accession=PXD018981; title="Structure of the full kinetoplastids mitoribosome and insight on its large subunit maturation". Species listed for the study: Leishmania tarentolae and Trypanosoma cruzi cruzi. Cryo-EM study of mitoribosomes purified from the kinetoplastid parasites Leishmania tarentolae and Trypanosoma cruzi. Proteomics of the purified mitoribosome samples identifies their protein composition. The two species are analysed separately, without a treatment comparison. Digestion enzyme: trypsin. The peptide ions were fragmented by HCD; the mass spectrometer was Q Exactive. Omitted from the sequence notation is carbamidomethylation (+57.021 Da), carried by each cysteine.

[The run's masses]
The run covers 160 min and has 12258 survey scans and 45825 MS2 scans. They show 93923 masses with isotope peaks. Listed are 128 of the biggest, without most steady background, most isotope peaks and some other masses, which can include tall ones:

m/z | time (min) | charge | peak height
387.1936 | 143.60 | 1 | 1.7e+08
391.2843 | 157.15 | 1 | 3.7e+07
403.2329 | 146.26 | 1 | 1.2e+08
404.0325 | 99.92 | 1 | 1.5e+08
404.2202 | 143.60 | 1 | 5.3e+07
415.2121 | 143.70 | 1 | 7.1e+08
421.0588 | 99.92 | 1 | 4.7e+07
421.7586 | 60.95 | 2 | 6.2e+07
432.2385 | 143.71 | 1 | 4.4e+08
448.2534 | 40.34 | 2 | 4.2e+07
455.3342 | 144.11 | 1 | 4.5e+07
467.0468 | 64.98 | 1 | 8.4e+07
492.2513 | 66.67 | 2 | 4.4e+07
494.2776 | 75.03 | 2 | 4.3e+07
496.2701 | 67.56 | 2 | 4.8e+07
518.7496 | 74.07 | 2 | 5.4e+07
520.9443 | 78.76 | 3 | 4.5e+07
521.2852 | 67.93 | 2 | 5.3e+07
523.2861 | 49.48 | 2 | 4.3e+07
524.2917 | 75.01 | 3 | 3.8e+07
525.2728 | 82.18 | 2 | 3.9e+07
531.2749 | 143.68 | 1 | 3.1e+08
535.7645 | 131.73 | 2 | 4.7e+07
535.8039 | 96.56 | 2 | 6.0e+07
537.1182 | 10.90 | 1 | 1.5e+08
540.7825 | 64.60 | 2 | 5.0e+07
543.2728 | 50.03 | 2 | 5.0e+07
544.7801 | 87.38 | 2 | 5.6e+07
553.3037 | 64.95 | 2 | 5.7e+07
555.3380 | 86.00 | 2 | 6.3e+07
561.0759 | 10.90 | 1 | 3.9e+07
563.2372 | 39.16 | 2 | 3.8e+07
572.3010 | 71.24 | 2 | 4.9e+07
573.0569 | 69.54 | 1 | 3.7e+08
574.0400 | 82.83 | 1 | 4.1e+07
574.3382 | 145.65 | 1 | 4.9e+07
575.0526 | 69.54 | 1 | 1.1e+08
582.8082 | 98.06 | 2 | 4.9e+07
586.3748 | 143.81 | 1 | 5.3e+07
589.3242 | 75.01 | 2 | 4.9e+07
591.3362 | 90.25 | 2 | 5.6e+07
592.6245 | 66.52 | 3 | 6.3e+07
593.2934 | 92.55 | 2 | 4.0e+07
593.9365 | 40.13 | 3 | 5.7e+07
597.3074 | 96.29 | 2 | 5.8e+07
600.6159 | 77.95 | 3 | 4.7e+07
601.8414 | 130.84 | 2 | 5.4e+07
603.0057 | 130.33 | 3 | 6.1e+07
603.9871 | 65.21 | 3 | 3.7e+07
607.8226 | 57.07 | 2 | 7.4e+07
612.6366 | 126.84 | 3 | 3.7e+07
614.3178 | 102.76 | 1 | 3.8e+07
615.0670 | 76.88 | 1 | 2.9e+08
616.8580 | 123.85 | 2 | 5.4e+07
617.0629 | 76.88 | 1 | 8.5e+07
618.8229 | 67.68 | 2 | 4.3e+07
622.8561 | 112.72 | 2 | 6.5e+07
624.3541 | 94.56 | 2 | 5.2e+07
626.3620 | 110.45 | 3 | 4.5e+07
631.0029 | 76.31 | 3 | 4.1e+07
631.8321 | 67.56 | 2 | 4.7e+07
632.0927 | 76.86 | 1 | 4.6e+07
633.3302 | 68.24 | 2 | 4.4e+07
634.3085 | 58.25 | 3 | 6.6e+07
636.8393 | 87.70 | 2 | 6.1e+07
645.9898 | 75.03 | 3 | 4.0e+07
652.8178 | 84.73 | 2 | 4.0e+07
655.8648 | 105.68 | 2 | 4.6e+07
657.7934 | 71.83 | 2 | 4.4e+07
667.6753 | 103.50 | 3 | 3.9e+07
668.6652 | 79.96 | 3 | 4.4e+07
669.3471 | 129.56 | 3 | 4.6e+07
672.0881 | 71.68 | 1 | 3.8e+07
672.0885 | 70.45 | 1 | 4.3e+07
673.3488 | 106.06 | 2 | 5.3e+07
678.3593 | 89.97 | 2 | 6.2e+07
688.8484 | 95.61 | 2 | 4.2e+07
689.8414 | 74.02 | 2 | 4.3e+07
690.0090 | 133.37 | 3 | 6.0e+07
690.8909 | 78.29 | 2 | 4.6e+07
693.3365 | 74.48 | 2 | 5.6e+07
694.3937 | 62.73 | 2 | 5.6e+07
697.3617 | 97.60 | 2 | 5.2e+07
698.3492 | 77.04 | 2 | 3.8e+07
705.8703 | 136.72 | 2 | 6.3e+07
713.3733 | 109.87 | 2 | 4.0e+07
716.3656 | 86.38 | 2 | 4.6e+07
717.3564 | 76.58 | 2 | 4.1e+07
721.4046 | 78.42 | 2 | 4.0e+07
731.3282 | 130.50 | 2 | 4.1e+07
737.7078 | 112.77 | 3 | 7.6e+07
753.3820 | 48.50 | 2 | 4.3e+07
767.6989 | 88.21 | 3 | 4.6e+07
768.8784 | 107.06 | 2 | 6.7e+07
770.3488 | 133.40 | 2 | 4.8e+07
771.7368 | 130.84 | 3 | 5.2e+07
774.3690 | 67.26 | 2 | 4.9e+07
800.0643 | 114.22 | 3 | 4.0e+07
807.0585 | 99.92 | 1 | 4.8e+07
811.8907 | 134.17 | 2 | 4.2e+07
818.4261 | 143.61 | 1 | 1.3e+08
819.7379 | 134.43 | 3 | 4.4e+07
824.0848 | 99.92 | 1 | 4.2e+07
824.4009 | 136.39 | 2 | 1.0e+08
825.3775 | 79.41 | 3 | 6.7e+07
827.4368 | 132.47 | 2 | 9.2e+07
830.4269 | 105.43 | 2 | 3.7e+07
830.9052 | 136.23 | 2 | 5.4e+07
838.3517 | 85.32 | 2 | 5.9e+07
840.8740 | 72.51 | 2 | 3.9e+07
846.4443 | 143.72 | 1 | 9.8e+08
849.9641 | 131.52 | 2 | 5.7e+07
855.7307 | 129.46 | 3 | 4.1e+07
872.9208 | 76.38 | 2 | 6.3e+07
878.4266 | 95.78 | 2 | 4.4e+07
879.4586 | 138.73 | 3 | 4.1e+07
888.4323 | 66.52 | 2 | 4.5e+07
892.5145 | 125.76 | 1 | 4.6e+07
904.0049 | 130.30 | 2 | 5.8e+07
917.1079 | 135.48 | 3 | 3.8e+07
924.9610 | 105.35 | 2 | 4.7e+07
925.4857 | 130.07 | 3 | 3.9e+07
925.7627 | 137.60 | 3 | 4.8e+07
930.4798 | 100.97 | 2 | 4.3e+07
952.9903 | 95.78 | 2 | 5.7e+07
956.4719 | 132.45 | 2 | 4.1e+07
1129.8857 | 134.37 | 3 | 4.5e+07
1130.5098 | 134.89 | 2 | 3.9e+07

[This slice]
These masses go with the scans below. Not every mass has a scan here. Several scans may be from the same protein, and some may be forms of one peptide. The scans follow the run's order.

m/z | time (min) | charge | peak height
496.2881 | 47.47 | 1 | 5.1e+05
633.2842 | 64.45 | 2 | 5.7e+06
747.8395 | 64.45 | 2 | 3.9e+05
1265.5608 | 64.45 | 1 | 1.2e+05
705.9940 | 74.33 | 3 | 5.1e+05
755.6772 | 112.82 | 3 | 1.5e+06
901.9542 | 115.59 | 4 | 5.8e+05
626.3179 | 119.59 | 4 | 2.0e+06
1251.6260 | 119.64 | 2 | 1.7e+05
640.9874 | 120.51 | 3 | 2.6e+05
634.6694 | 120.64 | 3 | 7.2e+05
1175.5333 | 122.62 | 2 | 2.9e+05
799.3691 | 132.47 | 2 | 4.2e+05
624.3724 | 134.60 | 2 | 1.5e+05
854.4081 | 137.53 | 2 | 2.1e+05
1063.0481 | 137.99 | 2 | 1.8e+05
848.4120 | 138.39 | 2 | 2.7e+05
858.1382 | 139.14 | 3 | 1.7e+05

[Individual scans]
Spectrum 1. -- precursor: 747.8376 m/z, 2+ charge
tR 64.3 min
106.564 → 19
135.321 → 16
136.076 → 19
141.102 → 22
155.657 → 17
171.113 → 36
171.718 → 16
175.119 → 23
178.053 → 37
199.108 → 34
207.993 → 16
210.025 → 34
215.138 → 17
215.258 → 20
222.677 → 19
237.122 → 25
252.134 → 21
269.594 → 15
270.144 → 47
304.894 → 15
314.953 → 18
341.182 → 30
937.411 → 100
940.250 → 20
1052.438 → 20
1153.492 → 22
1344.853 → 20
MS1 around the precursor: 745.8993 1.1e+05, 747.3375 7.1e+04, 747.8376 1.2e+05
Peak labels: [(175.119, "y1+ +R"), (937.411, "y8+"), (1052.438, "y9+ +D"), (1153.492, "y10+ +T"), (199.108, "b2+ +TP"), (270.144, "b3+ +A"), (341.182, "b4+ +A"), (252.134, "b3-H2O+"), (171.113, "a2+")]
Putative IDs:
- TPAATDPSFSSPCR at M+1 - fairly high
Protein: Prp8 protein homologue, putative (LtaPh_3539600, A0A640KTJ2)

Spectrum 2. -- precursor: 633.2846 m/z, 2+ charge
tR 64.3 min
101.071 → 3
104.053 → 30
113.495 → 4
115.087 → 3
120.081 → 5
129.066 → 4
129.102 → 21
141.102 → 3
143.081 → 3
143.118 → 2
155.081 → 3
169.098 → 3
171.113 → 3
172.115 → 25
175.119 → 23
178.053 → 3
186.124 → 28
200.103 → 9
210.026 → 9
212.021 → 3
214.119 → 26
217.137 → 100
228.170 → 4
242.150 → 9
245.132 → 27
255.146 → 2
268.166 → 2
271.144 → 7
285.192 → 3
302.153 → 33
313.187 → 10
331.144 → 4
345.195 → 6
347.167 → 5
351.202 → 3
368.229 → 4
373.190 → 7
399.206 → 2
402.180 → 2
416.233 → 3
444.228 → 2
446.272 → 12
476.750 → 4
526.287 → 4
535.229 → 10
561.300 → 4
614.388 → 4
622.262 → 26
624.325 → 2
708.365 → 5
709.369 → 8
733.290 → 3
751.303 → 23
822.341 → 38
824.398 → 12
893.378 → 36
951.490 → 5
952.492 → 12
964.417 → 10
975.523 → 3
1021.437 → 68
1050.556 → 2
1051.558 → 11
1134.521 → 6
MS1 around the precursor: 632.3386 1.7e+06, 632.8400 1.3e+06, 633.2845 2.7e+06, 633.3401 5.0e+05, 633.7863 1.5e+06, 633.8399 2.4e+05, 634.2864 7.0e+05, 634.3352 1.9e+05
Peak labels: [(175.119, "y1+ +R"), (347.167, "y3+ +GD"), (535.229, "y5+ +GM"), (622.262, "y6+ +S"), (751.303, "y7+ +E"), (822.341, "y8+ +A"), (893.378, "y9+ +A"), (964.417, "y10+ +A"), (1021.437, "y11+ +G"), (1134.521, "y12+ +L"), (245.132, "b2+ +ML"), (302.153, "b3+ +G"), (373.190, "b4+ +A"), (444.228, "b5+ +A"), (733.290, "y7-H2O+"), (217.137, "a2+"), (345.195, "a4+"), (416.233, "a5+"), (101.071, "int(GA-CO)"), (115.087, "int(AA-CO)"), (129.066, "int(GA)"), (143.081, "int(AA)"), (143.118, "int(LG-CO)"), (171.113, "int(LG)"), (200.103, "int(GAA)"), (214.119, "int(AAA)"), (242.150, "int(LGA)"), (313.187, "int(LGAA)"), (104.053, "imm(M)")]
Putative IDs:
- MLGAAAESGMGDR - high
Protein: Dehydrogenase-like protein (LtaPh_2510800, A0A640KNF0)

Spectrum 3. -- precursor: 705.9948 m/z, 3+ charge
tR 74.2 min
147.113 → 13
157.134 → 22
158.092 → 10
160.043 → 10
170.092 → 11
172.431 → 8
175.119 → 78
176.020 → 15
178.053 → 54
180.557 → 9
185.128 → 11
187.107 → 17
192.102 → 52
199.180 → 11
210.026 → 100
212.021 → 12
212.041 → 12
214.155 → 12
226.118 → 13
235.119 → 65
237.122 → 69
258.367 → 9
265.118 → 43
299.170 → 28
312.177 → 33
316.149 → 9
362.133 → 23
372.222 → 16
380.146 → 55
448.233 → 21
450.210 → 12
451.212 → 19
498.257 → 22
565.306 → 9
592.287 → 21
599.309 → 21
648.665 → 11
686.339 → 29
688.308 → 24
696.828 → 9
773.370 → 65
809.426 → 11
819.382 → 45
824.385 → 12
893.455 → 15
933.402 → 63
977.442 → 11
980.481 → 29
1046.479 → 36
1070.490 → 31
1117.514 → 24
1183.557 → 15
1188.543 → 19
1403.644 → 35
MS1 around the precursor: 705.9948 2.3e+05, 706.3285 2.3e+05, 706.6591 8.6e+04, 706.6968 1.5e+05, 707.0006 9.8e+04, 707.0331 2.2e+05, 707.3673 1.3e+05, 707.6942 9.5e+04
Peak labels: [(175.119, "y1+ +R"), (312.177, "y2+ +H"), (498.257, "y3+ +W"), (599.309, "y4+ +T"), (686.339, "y5+ +S"), (773.370, "y6+ +S"), (933.402, "y7+ +C"), (1046.479, "y8+ +L"), (1117.514, "y9+ +A"), (1188.543, "y10+ +A"), (1403.644, "y12+ +SQ"), (819.382, "y14++ +PH"), (265.118, "b2+ +YT"), (380.146, "b3+ +D"), (1070.490, "b10+"), (1183.557, "b11+ +L"), (592.287, "b11++"), (158.092, "y1-NH3+"), (362.133, "b3-H2O+"), (237.122, "a2+"), (157.134, "int(AL-CO)"), (185.128, "int(AL)"), (235.119, "int(PH)"), (316.149, "int(TDV)"), (450.210, "int(PHSQ)")]
Putative IDs:
- YTDVPHSQAALCSSTWHR - high
Protein: Prp8 protein homologue, putative (LtaPh_3539600, A0A640KTJ2)

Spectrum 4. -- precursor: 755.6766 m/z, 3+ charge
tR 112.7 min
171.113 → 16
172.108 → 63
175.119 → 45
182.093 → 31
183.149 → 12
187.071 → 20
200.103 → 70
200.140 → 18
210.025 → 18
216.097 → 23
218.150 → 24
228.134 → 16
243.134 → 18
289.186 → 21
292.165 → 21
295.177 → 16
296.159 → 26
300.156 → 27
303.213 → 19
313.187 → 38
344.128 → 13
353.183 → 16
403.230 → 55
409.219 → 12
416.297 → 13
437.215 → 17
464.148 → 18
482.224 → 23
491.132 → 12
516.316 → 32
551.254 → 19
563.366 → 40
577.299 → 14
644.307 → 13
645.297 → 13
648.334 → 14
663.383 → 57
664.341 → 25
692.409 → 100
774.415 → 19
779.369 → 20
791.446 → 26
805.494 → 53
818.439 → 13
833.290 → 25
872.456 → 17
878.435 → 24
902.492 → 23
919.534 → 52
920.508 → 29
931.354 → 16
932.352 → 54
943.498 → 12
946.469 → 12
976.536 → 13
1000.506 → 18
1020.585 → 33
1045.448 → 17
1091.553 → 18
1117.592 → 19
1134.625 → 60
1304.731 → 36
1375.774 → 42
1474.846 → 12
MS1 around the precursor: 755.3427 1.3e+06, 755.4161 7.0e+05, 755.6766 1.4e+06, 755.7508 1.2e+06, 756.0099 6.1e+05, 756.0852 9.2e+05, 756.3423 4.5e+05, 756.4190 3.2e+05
Peak labels: nothing assigned
Putative IDs: unidentified
Several fragments fit a peptide of similar m/z: QALGEYKVAGINTNIEFLKR, 3+, precursor 755.42. Ions: y1+ 175.119, b2+ 200.103, y2+ 303.213, b3+ 313.187, y3+ 416.297, y4+ 563.366, y5+ 692.409, y6+ 805.494, y7+ 919.534, y8+ 1020.585, y9+ 1134.625, y11+ 1304.731, y12+ 1375.774, y13+ 1474.846

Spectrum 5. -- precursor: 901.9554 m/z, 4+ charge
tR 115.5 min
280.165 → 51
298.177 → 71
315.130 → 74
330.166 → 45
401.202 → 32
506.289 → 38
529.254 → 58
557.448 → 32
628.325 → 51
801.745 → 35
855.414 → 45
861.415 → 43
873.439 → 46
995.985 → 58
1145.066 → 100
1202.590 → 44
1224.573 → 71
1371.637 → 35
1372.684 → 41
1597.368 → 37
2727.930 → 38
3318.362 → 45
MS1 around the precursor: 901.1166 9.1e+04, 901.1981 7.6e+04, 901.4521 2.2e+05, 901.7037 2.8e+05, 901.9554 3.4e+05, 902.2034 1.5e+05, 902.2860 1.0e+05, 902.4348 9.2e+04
Peak labels: nothing assigned
Putative IDs: unassigned

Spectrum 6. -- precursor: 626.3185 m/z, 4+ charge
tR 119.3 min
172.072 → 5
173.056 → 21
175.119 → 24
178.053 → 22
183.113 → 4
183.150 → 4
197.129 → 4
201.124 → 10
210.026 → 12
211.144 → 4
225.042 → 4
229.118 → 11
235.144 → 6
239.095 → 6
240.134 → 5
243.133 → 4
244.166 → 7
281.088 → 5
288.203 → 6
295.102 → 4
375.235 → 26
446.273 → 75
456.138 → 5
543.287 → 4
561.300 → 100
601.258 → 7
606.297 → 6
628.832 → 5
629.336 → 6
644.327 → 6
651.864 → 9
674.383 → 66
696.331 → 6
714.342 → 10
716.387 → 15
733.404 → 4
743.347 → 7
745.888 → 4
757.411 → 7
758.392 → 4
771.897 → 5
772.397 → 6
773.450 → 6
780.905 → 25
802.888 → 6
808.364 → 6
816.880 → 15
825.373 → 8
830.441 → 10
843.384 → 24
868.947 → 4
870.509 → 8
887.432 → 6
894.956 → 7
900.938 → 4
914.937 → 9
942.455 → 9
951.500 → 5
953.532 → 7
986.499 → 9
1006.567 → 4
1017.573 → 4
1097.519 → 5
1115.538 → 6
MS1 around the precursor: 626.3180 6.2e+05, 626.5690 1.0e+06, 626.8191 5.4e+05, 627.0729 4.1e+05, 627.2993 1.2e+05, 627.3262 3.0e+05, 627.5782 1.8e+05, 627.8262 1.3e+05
Peak labels: [(175.119, "y1+ +R"), (288.203, "y2+ +L"), (375.235, "y3+ +S"), (446.273, "y4+ +A"), (561.300, "y5+ +D"), (674.383, "y6+ +L"), (773.450, "y7+ +V"), (870.509, "y8+ +P"), (1017.573, "y9+ +F"), (651.864, "y11++ +ER"), (716.387, "y12++ +E"), (780.905, "y13++ +E"), (830.441, "y14++ +V"), (894.956, "y15++ +E"), (951.500, "y16++ +L"), (758.392, "y19+++ +NEK"), (173.056, "b2+ +GN[+0.9840]"), (601.258, "b6+"), (714.342, "b7+ +L"), (843.384, "b8+ +E"), (942.455, "b9+ +V"), (743.347, "b13++"), (816.880, "b14++ +F"), (914.937, "b16++ +PV"), (543.287, "y5-H2O+"), (771.897, "y13-H2O++"), (772.397, "y13-NH3++"), (456.138, "b5-NH3+"), (696.331, "b7-H2O+"), (825.373, "b8-H2O+"), (808.364, "b14-NH3++"), (172.072, "int(GN)"), (183.113, "int(SL-H2O)"), (197.129, "int(PV)"), (201.124, "int(SL)"), (229.118, "int(EV)"), (243.133, "int(LE)")]
Putative IDs:
- GN[+0.9840]GNEKLEVEEERFPVLDASLR - fairly high
Protein: Dehydrogenase-like protein (LtaPh_2510800, A0A640KNF0)

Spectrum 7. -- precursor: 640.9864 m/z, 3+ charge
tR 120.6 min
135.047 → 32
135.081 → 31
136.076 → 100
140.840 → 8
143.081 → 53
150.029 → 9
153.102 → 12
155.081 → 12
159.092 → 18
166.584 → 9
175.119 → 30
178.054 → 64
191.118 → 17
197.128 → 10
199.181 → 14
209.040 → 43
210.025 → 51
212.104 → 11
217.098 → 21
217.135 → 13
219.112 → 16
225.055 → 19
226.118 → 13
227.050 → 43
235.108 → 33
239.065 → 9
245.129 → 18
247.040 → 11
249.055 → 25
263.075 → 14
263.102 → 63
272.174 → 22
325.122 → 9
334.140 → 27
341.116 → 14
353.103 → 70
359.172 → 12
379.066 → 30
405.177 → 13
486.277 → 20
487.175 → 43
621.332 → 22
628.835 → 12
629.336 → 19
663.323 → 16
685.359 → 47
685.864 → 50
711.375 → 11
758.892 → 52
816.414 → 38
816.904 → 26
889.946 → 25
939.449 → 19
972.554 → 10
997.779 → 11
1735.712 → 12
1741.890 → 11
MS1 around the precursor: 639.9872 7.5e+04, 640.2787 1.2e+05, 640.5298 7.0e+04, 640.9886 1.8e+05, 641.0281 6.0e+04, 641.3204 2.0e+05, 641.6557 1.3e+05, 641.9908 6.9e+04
Peak labels: [(175.119, "y1+ +R"), (272.174, "y2+ +P"), (621.332, "y10++"), (685.359, "y12++ +GA"), (758.892, "y13++ +F"), (816.414, "y14++ +D"), (889.946, "y15++ +F"), (143.081, "b2+ +AA"), (405.177, "b4+ +FD"), (711.375, "y5-NH3+"), (939.449, "y7-NH3+"), (334.140, "int(AFD)"), (159.092, "imm(W)"), (685.864, "y12++ isotope")]
Putative IDs:
- AAFDFGATALNNNWRPR - fairly high
Protein: Prp8 protein homologue, putative (LtaPh_3539600, A0A640KTJ2)

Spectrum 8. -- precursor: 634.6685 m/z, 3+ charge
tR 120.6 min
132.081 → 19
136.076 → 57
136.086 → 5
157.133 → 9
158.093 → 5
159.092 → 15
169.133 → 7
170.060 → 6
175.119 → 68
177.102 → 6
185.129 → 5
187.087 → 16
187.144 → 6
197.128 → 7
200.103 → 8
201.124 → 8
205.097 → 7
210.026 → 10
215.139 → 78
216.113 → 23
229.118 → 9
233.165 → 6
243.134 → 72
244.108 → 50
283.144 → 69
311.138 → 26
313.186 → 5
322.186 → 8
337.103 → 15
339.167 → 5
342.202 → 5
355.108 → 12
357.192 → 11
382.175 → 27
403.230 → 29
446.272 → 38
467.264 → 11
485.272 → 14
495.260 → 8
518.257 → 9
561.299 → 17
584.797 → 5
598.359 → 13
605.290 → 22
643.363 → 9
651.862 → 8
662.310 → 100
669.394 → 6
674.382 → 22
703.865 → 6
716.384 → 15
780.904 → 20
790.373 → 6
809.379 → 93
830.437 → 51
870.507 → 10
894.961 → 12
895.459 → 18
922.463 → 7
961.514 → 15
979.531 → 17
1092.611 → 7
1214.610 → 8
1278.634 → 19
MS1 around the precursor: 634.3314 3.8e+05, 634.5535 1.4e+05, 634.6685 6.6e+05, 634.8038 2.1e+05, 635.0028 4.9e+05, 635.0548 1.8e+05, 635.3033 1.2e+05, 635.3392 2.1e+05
Relative to scan 6, this peptide measures about 600.26 Da lighter. Shared peaks include that scan's y5+, y6+, y8+, y11++, y12++, y13++, y14++ and y15++. Moved by the same mass: that scan's b9+ to 342.202 (b3+ here).
Peak labels: [(175.119, "y1+ +R"), (446.272, "y4+ +ASL"), (561.299, "y5+ +D"), (674.382, "y6+ +L"), (870.507, "y8+ +PV"), (651.862, "y11++ +ERF"), (716.384, "y12++ +E"), (780.904, "y13++ +E"), (830.437, "y14++ +V"), (894.961, "y15++ +E"), (243.134, "b2+ +LE"), (342.202, "b3+ +V"), (158.093, "y1-NH3+"), (215.139, "a2+"), (895.459, "y15++ isotope")]
Putative IDs:
- LEVEEERFPVLDASLR - high
Protein: Dehydrogenase-like protein (LtaPh_2510800, A0A640KNF0)
Looks chimeric with: FYAIKPASTIFGSDLDR, 3+, precursor 634.33. Ions: b2+ 311.138, b3+ 382.175, y3+ 403.230, b4+ 495.260, y4+ 518.257, y5+ 605.290, y6+ 662.310, y7+ 809.379, y8+ 922.463, b9+ 979.531, b10+ 1092.611, y12+ 1278.634

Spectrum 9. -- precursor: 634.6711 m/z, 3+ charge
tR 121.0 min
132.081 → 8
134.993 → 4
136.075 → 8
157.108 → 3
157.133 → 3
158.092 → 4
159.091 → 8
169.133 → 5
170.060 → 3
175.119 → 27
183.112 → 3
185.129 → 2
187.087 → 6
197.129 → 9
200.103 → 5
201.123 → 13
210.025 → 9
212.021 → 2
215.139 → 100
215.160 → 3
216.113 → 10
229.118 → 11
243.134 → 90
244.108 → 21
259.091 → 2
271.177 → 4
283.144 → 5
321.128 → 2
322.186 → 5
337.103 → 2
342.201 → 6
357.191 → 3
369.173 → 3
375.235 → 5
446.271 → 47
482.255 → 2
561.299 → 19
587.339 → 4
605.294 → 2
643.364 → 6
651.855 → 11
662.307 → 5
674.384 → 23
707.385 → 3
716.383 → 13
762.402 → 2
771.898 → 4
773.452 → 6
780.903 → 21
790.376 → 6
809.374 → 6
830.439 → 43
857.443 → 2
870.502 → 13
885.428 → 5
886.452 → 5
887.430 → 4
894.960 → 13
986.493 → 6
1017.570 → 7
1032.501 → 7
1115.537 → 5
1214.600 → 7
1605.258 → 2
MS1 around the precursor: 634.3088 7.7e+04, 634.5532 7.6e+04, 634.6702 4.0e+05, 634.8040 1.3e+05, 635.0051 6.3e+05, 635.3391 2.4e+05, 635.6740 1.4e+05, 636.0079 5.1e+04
The same precursor as scan 8 and at about the same time. Shared peaks include scan 8's y5+, y6+, y8+, y11++, y12++, y13++, y14++ and y15++.
Peak labels: [(175.119, "y1+ +R"), (375.235, "y3+ +SL"), (446.271, "y4+ +A"), (561.299, "y5+ +D"), (674.384, "y6+ +L"), (773.452, "y7+ +V"), (870.502, "y8+ +P"), (1017.570, "y9+ +F"), (587.339, "y10++ +R"), (651.855, "y11++ +E"), (716.383, "y12++ +E"), (780.903, "y13++ +E"), (830.439, "y14++ +V"), (894.960, "y15++ +E"), (243.134, "b2+ +LE"), (342.201, "b3+ +V"), (885.428, "b7+"), (1032.501, "b8+ +F"), (157.108, "y1-H2O+"), (158.092, "y1-NH3+"), (271.177, "y2-NH3+"), (707.385, "y12-H2O++"), (771.898, "y13-H2O++"), (886.452, "y15-NH3++"), (215.139, "a2+"), (169.133, "int(PV-CO)"), (183.112, "int(SL-H2O)"), (197.129, "int(PV)"), (201.123, "int(SL)"), (229.118, "int(EV)"), (259.091, "int(EE)")]
Putative IDs:
- LEVEEERFPVLDASLR - high
Protein: Dehydrogenase-like protein (LtaPh_2510800, A0A640KNF0)

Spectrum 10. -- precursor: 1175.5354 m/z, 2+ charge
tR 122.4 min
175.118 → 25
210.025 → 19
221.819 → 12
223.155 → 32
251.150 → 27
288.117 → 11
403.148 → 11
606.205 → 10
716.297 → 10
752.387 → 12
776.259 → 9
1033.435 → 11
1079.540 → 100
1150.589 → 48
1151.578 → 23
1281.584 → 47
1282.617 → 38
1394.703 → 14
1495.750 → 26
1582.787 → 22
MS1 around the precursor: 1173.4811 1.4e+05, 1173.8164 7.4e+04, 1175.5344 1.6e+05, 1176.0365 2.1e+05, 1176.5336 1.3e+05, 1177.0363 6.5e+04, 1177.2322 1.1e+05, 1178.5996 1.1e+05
Peak labels: [(175.118, "y1+ +R"), (752.387, "y6+"), (1079.540, "y9+ +PTE"), (1150.589, "y10+ +A"), (1394.703, "y12+ +IM"), (1495.750, "y13+ +T"), (1582.787, "y14+ +S"), (288.117, "int(TGE)"), (403.148, "int(TGED)")]
Putative IDs:
- YMTGEDASTIMAPTEATEIYR - fairly high
Protein: Prp8 protein homologue, putative (LtaPh_3539600, A0A640KTJ2)

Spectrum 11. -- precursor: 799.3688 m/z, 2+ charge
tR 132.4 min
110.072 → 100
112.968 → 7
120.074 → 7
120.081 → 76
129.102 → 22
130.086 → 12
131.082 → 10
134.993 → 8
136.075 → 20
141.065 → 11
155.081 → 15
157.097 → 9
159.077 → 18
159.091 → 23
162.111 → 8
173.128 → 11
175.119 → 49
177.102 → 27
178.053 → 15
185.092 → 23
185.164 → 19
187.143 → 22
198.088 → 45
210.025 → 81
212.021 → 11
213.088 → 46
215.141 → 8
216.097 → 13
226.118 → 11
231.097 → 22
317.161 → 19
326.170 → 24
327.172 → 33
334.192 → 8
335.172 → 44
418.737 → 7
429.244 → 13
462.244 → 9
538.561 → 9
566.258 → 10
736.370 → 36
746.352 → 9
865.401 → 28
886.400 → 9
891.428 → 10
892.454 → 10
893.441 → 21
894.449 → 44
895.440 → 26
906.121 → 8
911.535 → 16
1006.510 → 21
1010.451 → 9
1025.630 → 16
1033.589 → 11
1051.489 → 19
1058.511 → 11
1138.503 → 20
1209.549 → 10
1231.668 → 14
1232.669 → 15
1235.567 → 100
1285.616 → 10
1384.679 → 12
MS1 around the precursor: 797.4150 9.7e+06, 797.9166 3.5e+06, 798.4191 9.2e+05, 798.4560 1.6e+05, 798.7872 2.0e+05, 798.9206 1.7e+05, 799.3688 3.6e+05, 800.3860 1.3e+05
Peak labels: [(175.119, "y1+ +R"), (566.258, "y4+ +EFD"), (736.370, "y6+ +GI"), (865.401, "y7+ +E"), (1051.489, "y8+ +W"), (1138.503, "y9+ +S"), (1235.567, "y10+ +P"), (159.077, "b2+ +GT"), (216.097, "b3+ +G"), (141.065, "b2-H2O+"), (198.088, "b3-H2O+"), (131.082, "a2+"), (120.081, "imm(F)"), (159.091, "imm(W)")]
Putative IDs:
- GTGFPSWEGIEFDR - high
Protein: Prp8 protein homologue, putative (LtaPh_3539600, A0A640KTJ2)

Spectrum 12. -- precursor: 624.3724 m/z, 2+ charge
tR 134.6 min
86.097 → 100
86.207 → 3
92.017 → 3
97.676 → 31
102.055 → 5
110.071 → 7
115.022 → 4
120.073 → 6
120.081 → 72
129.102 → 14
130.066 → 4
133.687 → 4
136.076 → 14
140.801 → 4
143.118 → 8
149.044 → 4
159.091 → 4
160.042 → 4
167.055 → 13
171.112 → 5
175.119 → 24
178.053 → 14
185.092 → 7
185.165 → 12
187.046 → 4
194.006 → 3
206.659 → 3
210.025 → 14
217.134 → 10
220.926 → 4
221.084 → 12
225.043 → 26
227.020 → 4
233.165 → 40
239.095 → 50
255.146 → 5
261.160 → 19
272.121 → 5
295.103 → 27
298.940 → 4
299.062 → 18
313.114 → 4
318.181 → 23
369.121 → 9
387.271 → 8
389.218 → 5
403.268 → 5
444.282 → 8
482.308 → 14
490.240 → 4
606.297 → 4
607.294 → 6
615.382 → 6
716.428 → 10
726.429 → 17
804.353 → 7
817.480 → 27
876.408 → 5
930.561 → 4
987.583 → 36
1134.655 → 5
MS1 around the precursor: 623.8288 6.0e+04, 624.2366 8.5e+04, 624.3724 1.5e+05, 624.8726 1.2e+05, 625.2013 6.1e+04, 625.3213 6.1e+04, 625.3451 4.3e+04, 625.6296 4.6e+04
Peak labels: [(175.119, "y1+ +R"), (387.271, "y3+ +IV"), (615.382, "y5+ +LD"), (716.428, "y6+ +T"), (817.480, "y7+ +T"), (930.561, "y8+ +I"), (987.583, "y9+ +G"), (1134.655, "y10+ +F"), (261.160, "b2+ +LF"), (318.181, "b3+ +G"), (233.165, "a2+"), (143.118, "int(GI-CO)"), (171.112, "int(GI)"), (86.097, "imm(L/I)"), (120.081, "imm(F)")]
Putative IDs:
- LFGITTLDIVR - high
Protein: Malate dehydrogenase (LtaPh_3401901, A0A640KSV4)

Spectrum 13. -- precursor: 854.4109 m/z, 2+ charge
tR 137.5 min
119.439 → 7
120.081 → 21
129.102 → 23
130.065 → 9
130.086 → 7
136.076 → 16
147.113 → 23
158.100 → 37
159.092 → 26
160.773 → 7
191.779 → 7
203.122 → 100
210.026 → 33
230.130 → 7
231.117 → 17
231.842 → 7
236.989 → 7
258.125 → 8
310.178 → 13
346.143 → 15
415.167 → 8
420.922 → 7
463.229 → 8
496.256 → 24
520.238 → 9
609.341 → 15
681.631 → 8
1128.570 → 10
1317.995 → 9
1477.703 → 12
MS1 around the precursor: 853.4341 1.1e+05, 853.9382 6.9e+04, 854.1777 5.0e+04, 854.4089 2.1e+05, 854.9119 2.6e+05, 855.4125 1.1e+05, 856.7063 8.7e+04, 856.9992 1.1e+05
Peak labels: [(147.113, "y1+ +K"), (310.178, "y2+ +Y"), (496.256, "y3+ +W"), (609.341, "y4+ +L"), (1128.570, "y8+"), (1477.703, "y11+ +DSF"), (231.117, "b2+ +MV"), (346.143, "b3+ +D"), (129.102, "y1-H2O+"), (130.086, "y1-NH3+"), (415.167, "b4-H2O+"), (203.122, "a2+"), (520.238, "int(LDQY)"), (120.081, "imm(F)"), (136.076, "imm(Y)"), (159.092, "imm(W)")]
Putative IDs:
- MVDSFLDQYLWYK - high
Protein: Prp8 protein homologue, putative (LtaPh_3539600, A0A640KTJ2)

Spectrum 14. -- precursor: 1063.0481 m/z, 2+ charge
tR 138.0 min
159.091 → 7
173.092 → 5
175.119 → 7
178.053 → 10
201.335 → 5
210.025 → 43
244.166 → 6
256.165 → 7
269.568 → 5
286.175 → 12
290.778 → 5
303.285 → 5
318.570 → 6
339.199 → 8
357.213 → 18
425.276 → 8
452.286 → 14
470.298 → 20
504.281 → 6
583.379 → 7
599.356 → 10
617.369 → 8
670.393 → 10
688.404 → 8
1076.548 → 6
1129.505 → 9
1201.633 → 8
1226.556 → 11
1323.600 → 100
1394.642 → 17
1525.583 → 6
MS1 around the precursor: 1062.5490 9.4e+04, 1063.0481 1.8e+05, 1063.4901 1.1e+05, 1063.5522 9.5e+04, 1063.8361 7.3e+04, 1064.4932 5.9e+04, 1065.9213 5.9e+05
Peak labels: [(1129.505, "y10+"), (1226.556, "y11+ +P"), (1323.600, "y12+ +P"), (1394.642, "y13+ +A"), (173.092, "b2+ +TA"), (286.175, "b3+ +L"), (357.213, "b4+ +A"), (470.298, "b5+ +L"), (583.379, "b6+ +L"), (339.199, "b4-H2O+"), (452.286, "b5-H2O+"), (256.165, "int(ALA)")]
Putative IDs:
- TALALLFAPPPYNSFEGGMK at M+1 - fairly high
Protein: Prp8 protein homologue, putative (LtaPh_3539600, A0A640KTJ2)

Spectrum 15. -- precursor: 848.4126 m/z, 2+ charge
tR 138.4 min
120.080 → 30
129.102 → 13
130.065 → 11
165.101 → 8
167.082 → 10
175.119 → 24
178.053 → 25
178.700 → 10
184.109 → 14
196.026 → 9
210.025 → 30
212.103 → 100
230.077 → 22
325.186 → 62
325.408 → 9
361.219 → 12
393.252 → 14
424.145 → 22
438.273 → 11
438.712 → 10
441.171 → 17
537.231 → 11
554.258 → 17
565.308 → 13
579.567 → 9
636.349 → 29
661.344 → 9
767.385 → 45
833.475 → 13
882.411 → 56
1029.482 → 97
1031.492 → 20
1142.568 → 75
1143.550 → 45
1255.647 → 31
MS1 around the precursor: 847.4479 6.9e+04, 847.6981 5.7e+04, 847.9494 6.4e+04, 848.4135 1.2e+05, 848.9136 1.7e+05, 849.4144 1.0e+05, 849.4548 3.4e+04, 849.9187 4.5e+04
Peak labels: [(175.119, "y1+ +R"), (361.219, "y3+ +SV"), (565.308, "y5+ +GF"), (636.349, "y6+ +A"), (767.385, "y7+ +M"), (882.411, "y8+ +D"), (1029.482, "y9+ +F"), (1142.568, "y10+ +L"), (1255.647, "y11+ +L"), (230.077, "b2+ +DN"), (441.171, "b4+ +PN"), (554.258, "b5+ +L"), (424.145, "b4-NH3+"), (537.231, "b5-NH3+"), (184.109, "int(NP-CO)"), (212.103, "int(NP)"), (325.186, "int(PNL)"), (438.273, "int(PNLL)"), (120.080, "imm(F)")]
Putative IDs:
- DNPNLLFDMAGFSVR - high
Protein: Prp8 protein homologue, putative (LtaPh_3539600, A0A640KTJ2)

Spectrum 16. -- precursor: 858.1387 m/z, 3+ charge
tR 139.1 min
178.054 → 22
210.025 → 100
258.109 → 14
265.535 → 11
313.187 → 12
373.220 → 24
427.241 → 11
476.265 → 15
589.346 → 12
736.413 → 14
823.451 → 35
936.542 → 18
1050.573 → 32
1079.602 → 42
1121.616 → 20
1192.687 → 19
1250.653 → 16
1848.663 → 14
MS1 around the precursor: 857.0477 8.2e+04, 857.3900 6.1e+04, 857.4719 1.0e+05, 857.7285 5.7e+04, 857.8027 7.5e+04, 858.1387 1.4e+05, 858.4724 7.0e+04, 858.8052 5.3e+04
Peak labels: [(476.265, "y4+"), (589.346, "y5+ +L"), (736.413, "y6+ +F"), (823.451, "y7+ +S"), (936.542, "y8+ +L"), (1050.573, "y9+ +N"), (1121.616, "y10+ +A"), (1250.653, "y11+ +E"), (1079.602, "b11+"), (1192.687, "b12+ +L"), (258.109, "int(QE)"), (313.187, "int(ALQ)")]
Putative IDs:
- TPPRIPFGAAALQEANLSFLGLMR at M+2 - fairly high
Protein: Prp8 protein homologue, putative (LtaPh_3539600, A0A640KTJ2)

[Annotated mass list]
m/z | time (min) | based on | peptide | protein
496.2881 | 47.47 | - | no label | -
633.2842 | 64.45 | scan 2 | MLGAAAESGMGDR | Dehydrogenase-like protein (A0A640KNF0)
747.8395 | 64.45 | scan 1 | TPAATDPSFSSPCR at M+1 | Prp8 protein homologue, putative (A0A640KTJ2)
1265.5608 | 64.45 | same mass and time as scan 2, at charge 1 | MLGAAAESGMGDR | Dehydrogenase-like protein (A0A640KNF0)
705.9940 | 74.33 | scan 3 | YTDVPHSQAALCSSTWHR | Prp8 protein homologue, putative (A0A640KTJ2)
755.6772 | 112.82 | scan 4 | no label | -
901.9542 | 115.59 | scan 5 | no label | -
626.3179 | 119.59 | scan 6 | GN[+0.9840]GNEKLEVEEERFPVLDASLR | Dehydrogenase-like protein (A0A640KNF0)
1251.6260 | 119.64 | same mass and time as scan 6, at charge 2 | GN[+0.9840]GNEKLEVEEERFPVLDASLR | Dehydrogenase-like protein (A0A640KNF0)
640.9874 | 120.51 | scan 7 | AAFDFGATALNNNWRPR | Prp8 protein homologue, putative (A0A640KTJ2)
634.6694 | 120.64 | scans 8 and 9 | LEVEEERFPVLDASLR | Dehydrogenase-like protein (A0A640KNF0)
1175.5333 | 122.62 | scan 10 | YMTGEDASTIMAPTEATEIYR | Prp8 protein homologue, putative (A0A640KTJ2)
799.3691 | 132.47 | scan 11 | GTGFPSWEGIEFDR | Prp8 protein homologue, putative (A0A640KTJ2)
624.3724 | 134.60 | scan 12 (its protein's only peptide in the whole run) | LFGITTLDIVR | Malate dehydrogenase (A0A640KSV4) (rests on one peptide)
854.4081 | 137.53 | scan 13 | MVDSFLDQYLWYK | Prp8 protein homologue, putative (A0A640KTJ2)
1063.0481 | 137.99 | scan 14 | TALALLFAPPPYNSFEGGMK at M+1 | Prp8 protein homologue, putative (A0A640KTJ2)
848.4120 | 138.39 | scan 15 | DNPNLLFDMAGFSVR | Prp8 protein homologue, putative (A0A640KTJ2)
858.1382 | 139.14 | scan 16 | TPPRIPFGAAALQEANLSFLGLMR at M+2 | Prp8 protein homologue, putative (A0A640KTJ2)

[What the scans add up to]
- Scans 1, 3, 7, 10, 11, 13, 14, 15 and 16: 9 peptides of Prp8 protein homologue, putative (LtaPh_3539600, A0A640KTJ2). These scans cover residues 384-401, 437-456, 856-876, 982-994, 1254-1268, 1566-1579, 2138-2154, 2237-2260 and 2329-2342 of its 2427 residues.
- Scans 2, 6, 8 and 9: 3 peptides of Dehydrogenase-like protein (LtaPh_2510800, A0A640KNF0). These scans cover residues 281-315 of its 350 residues.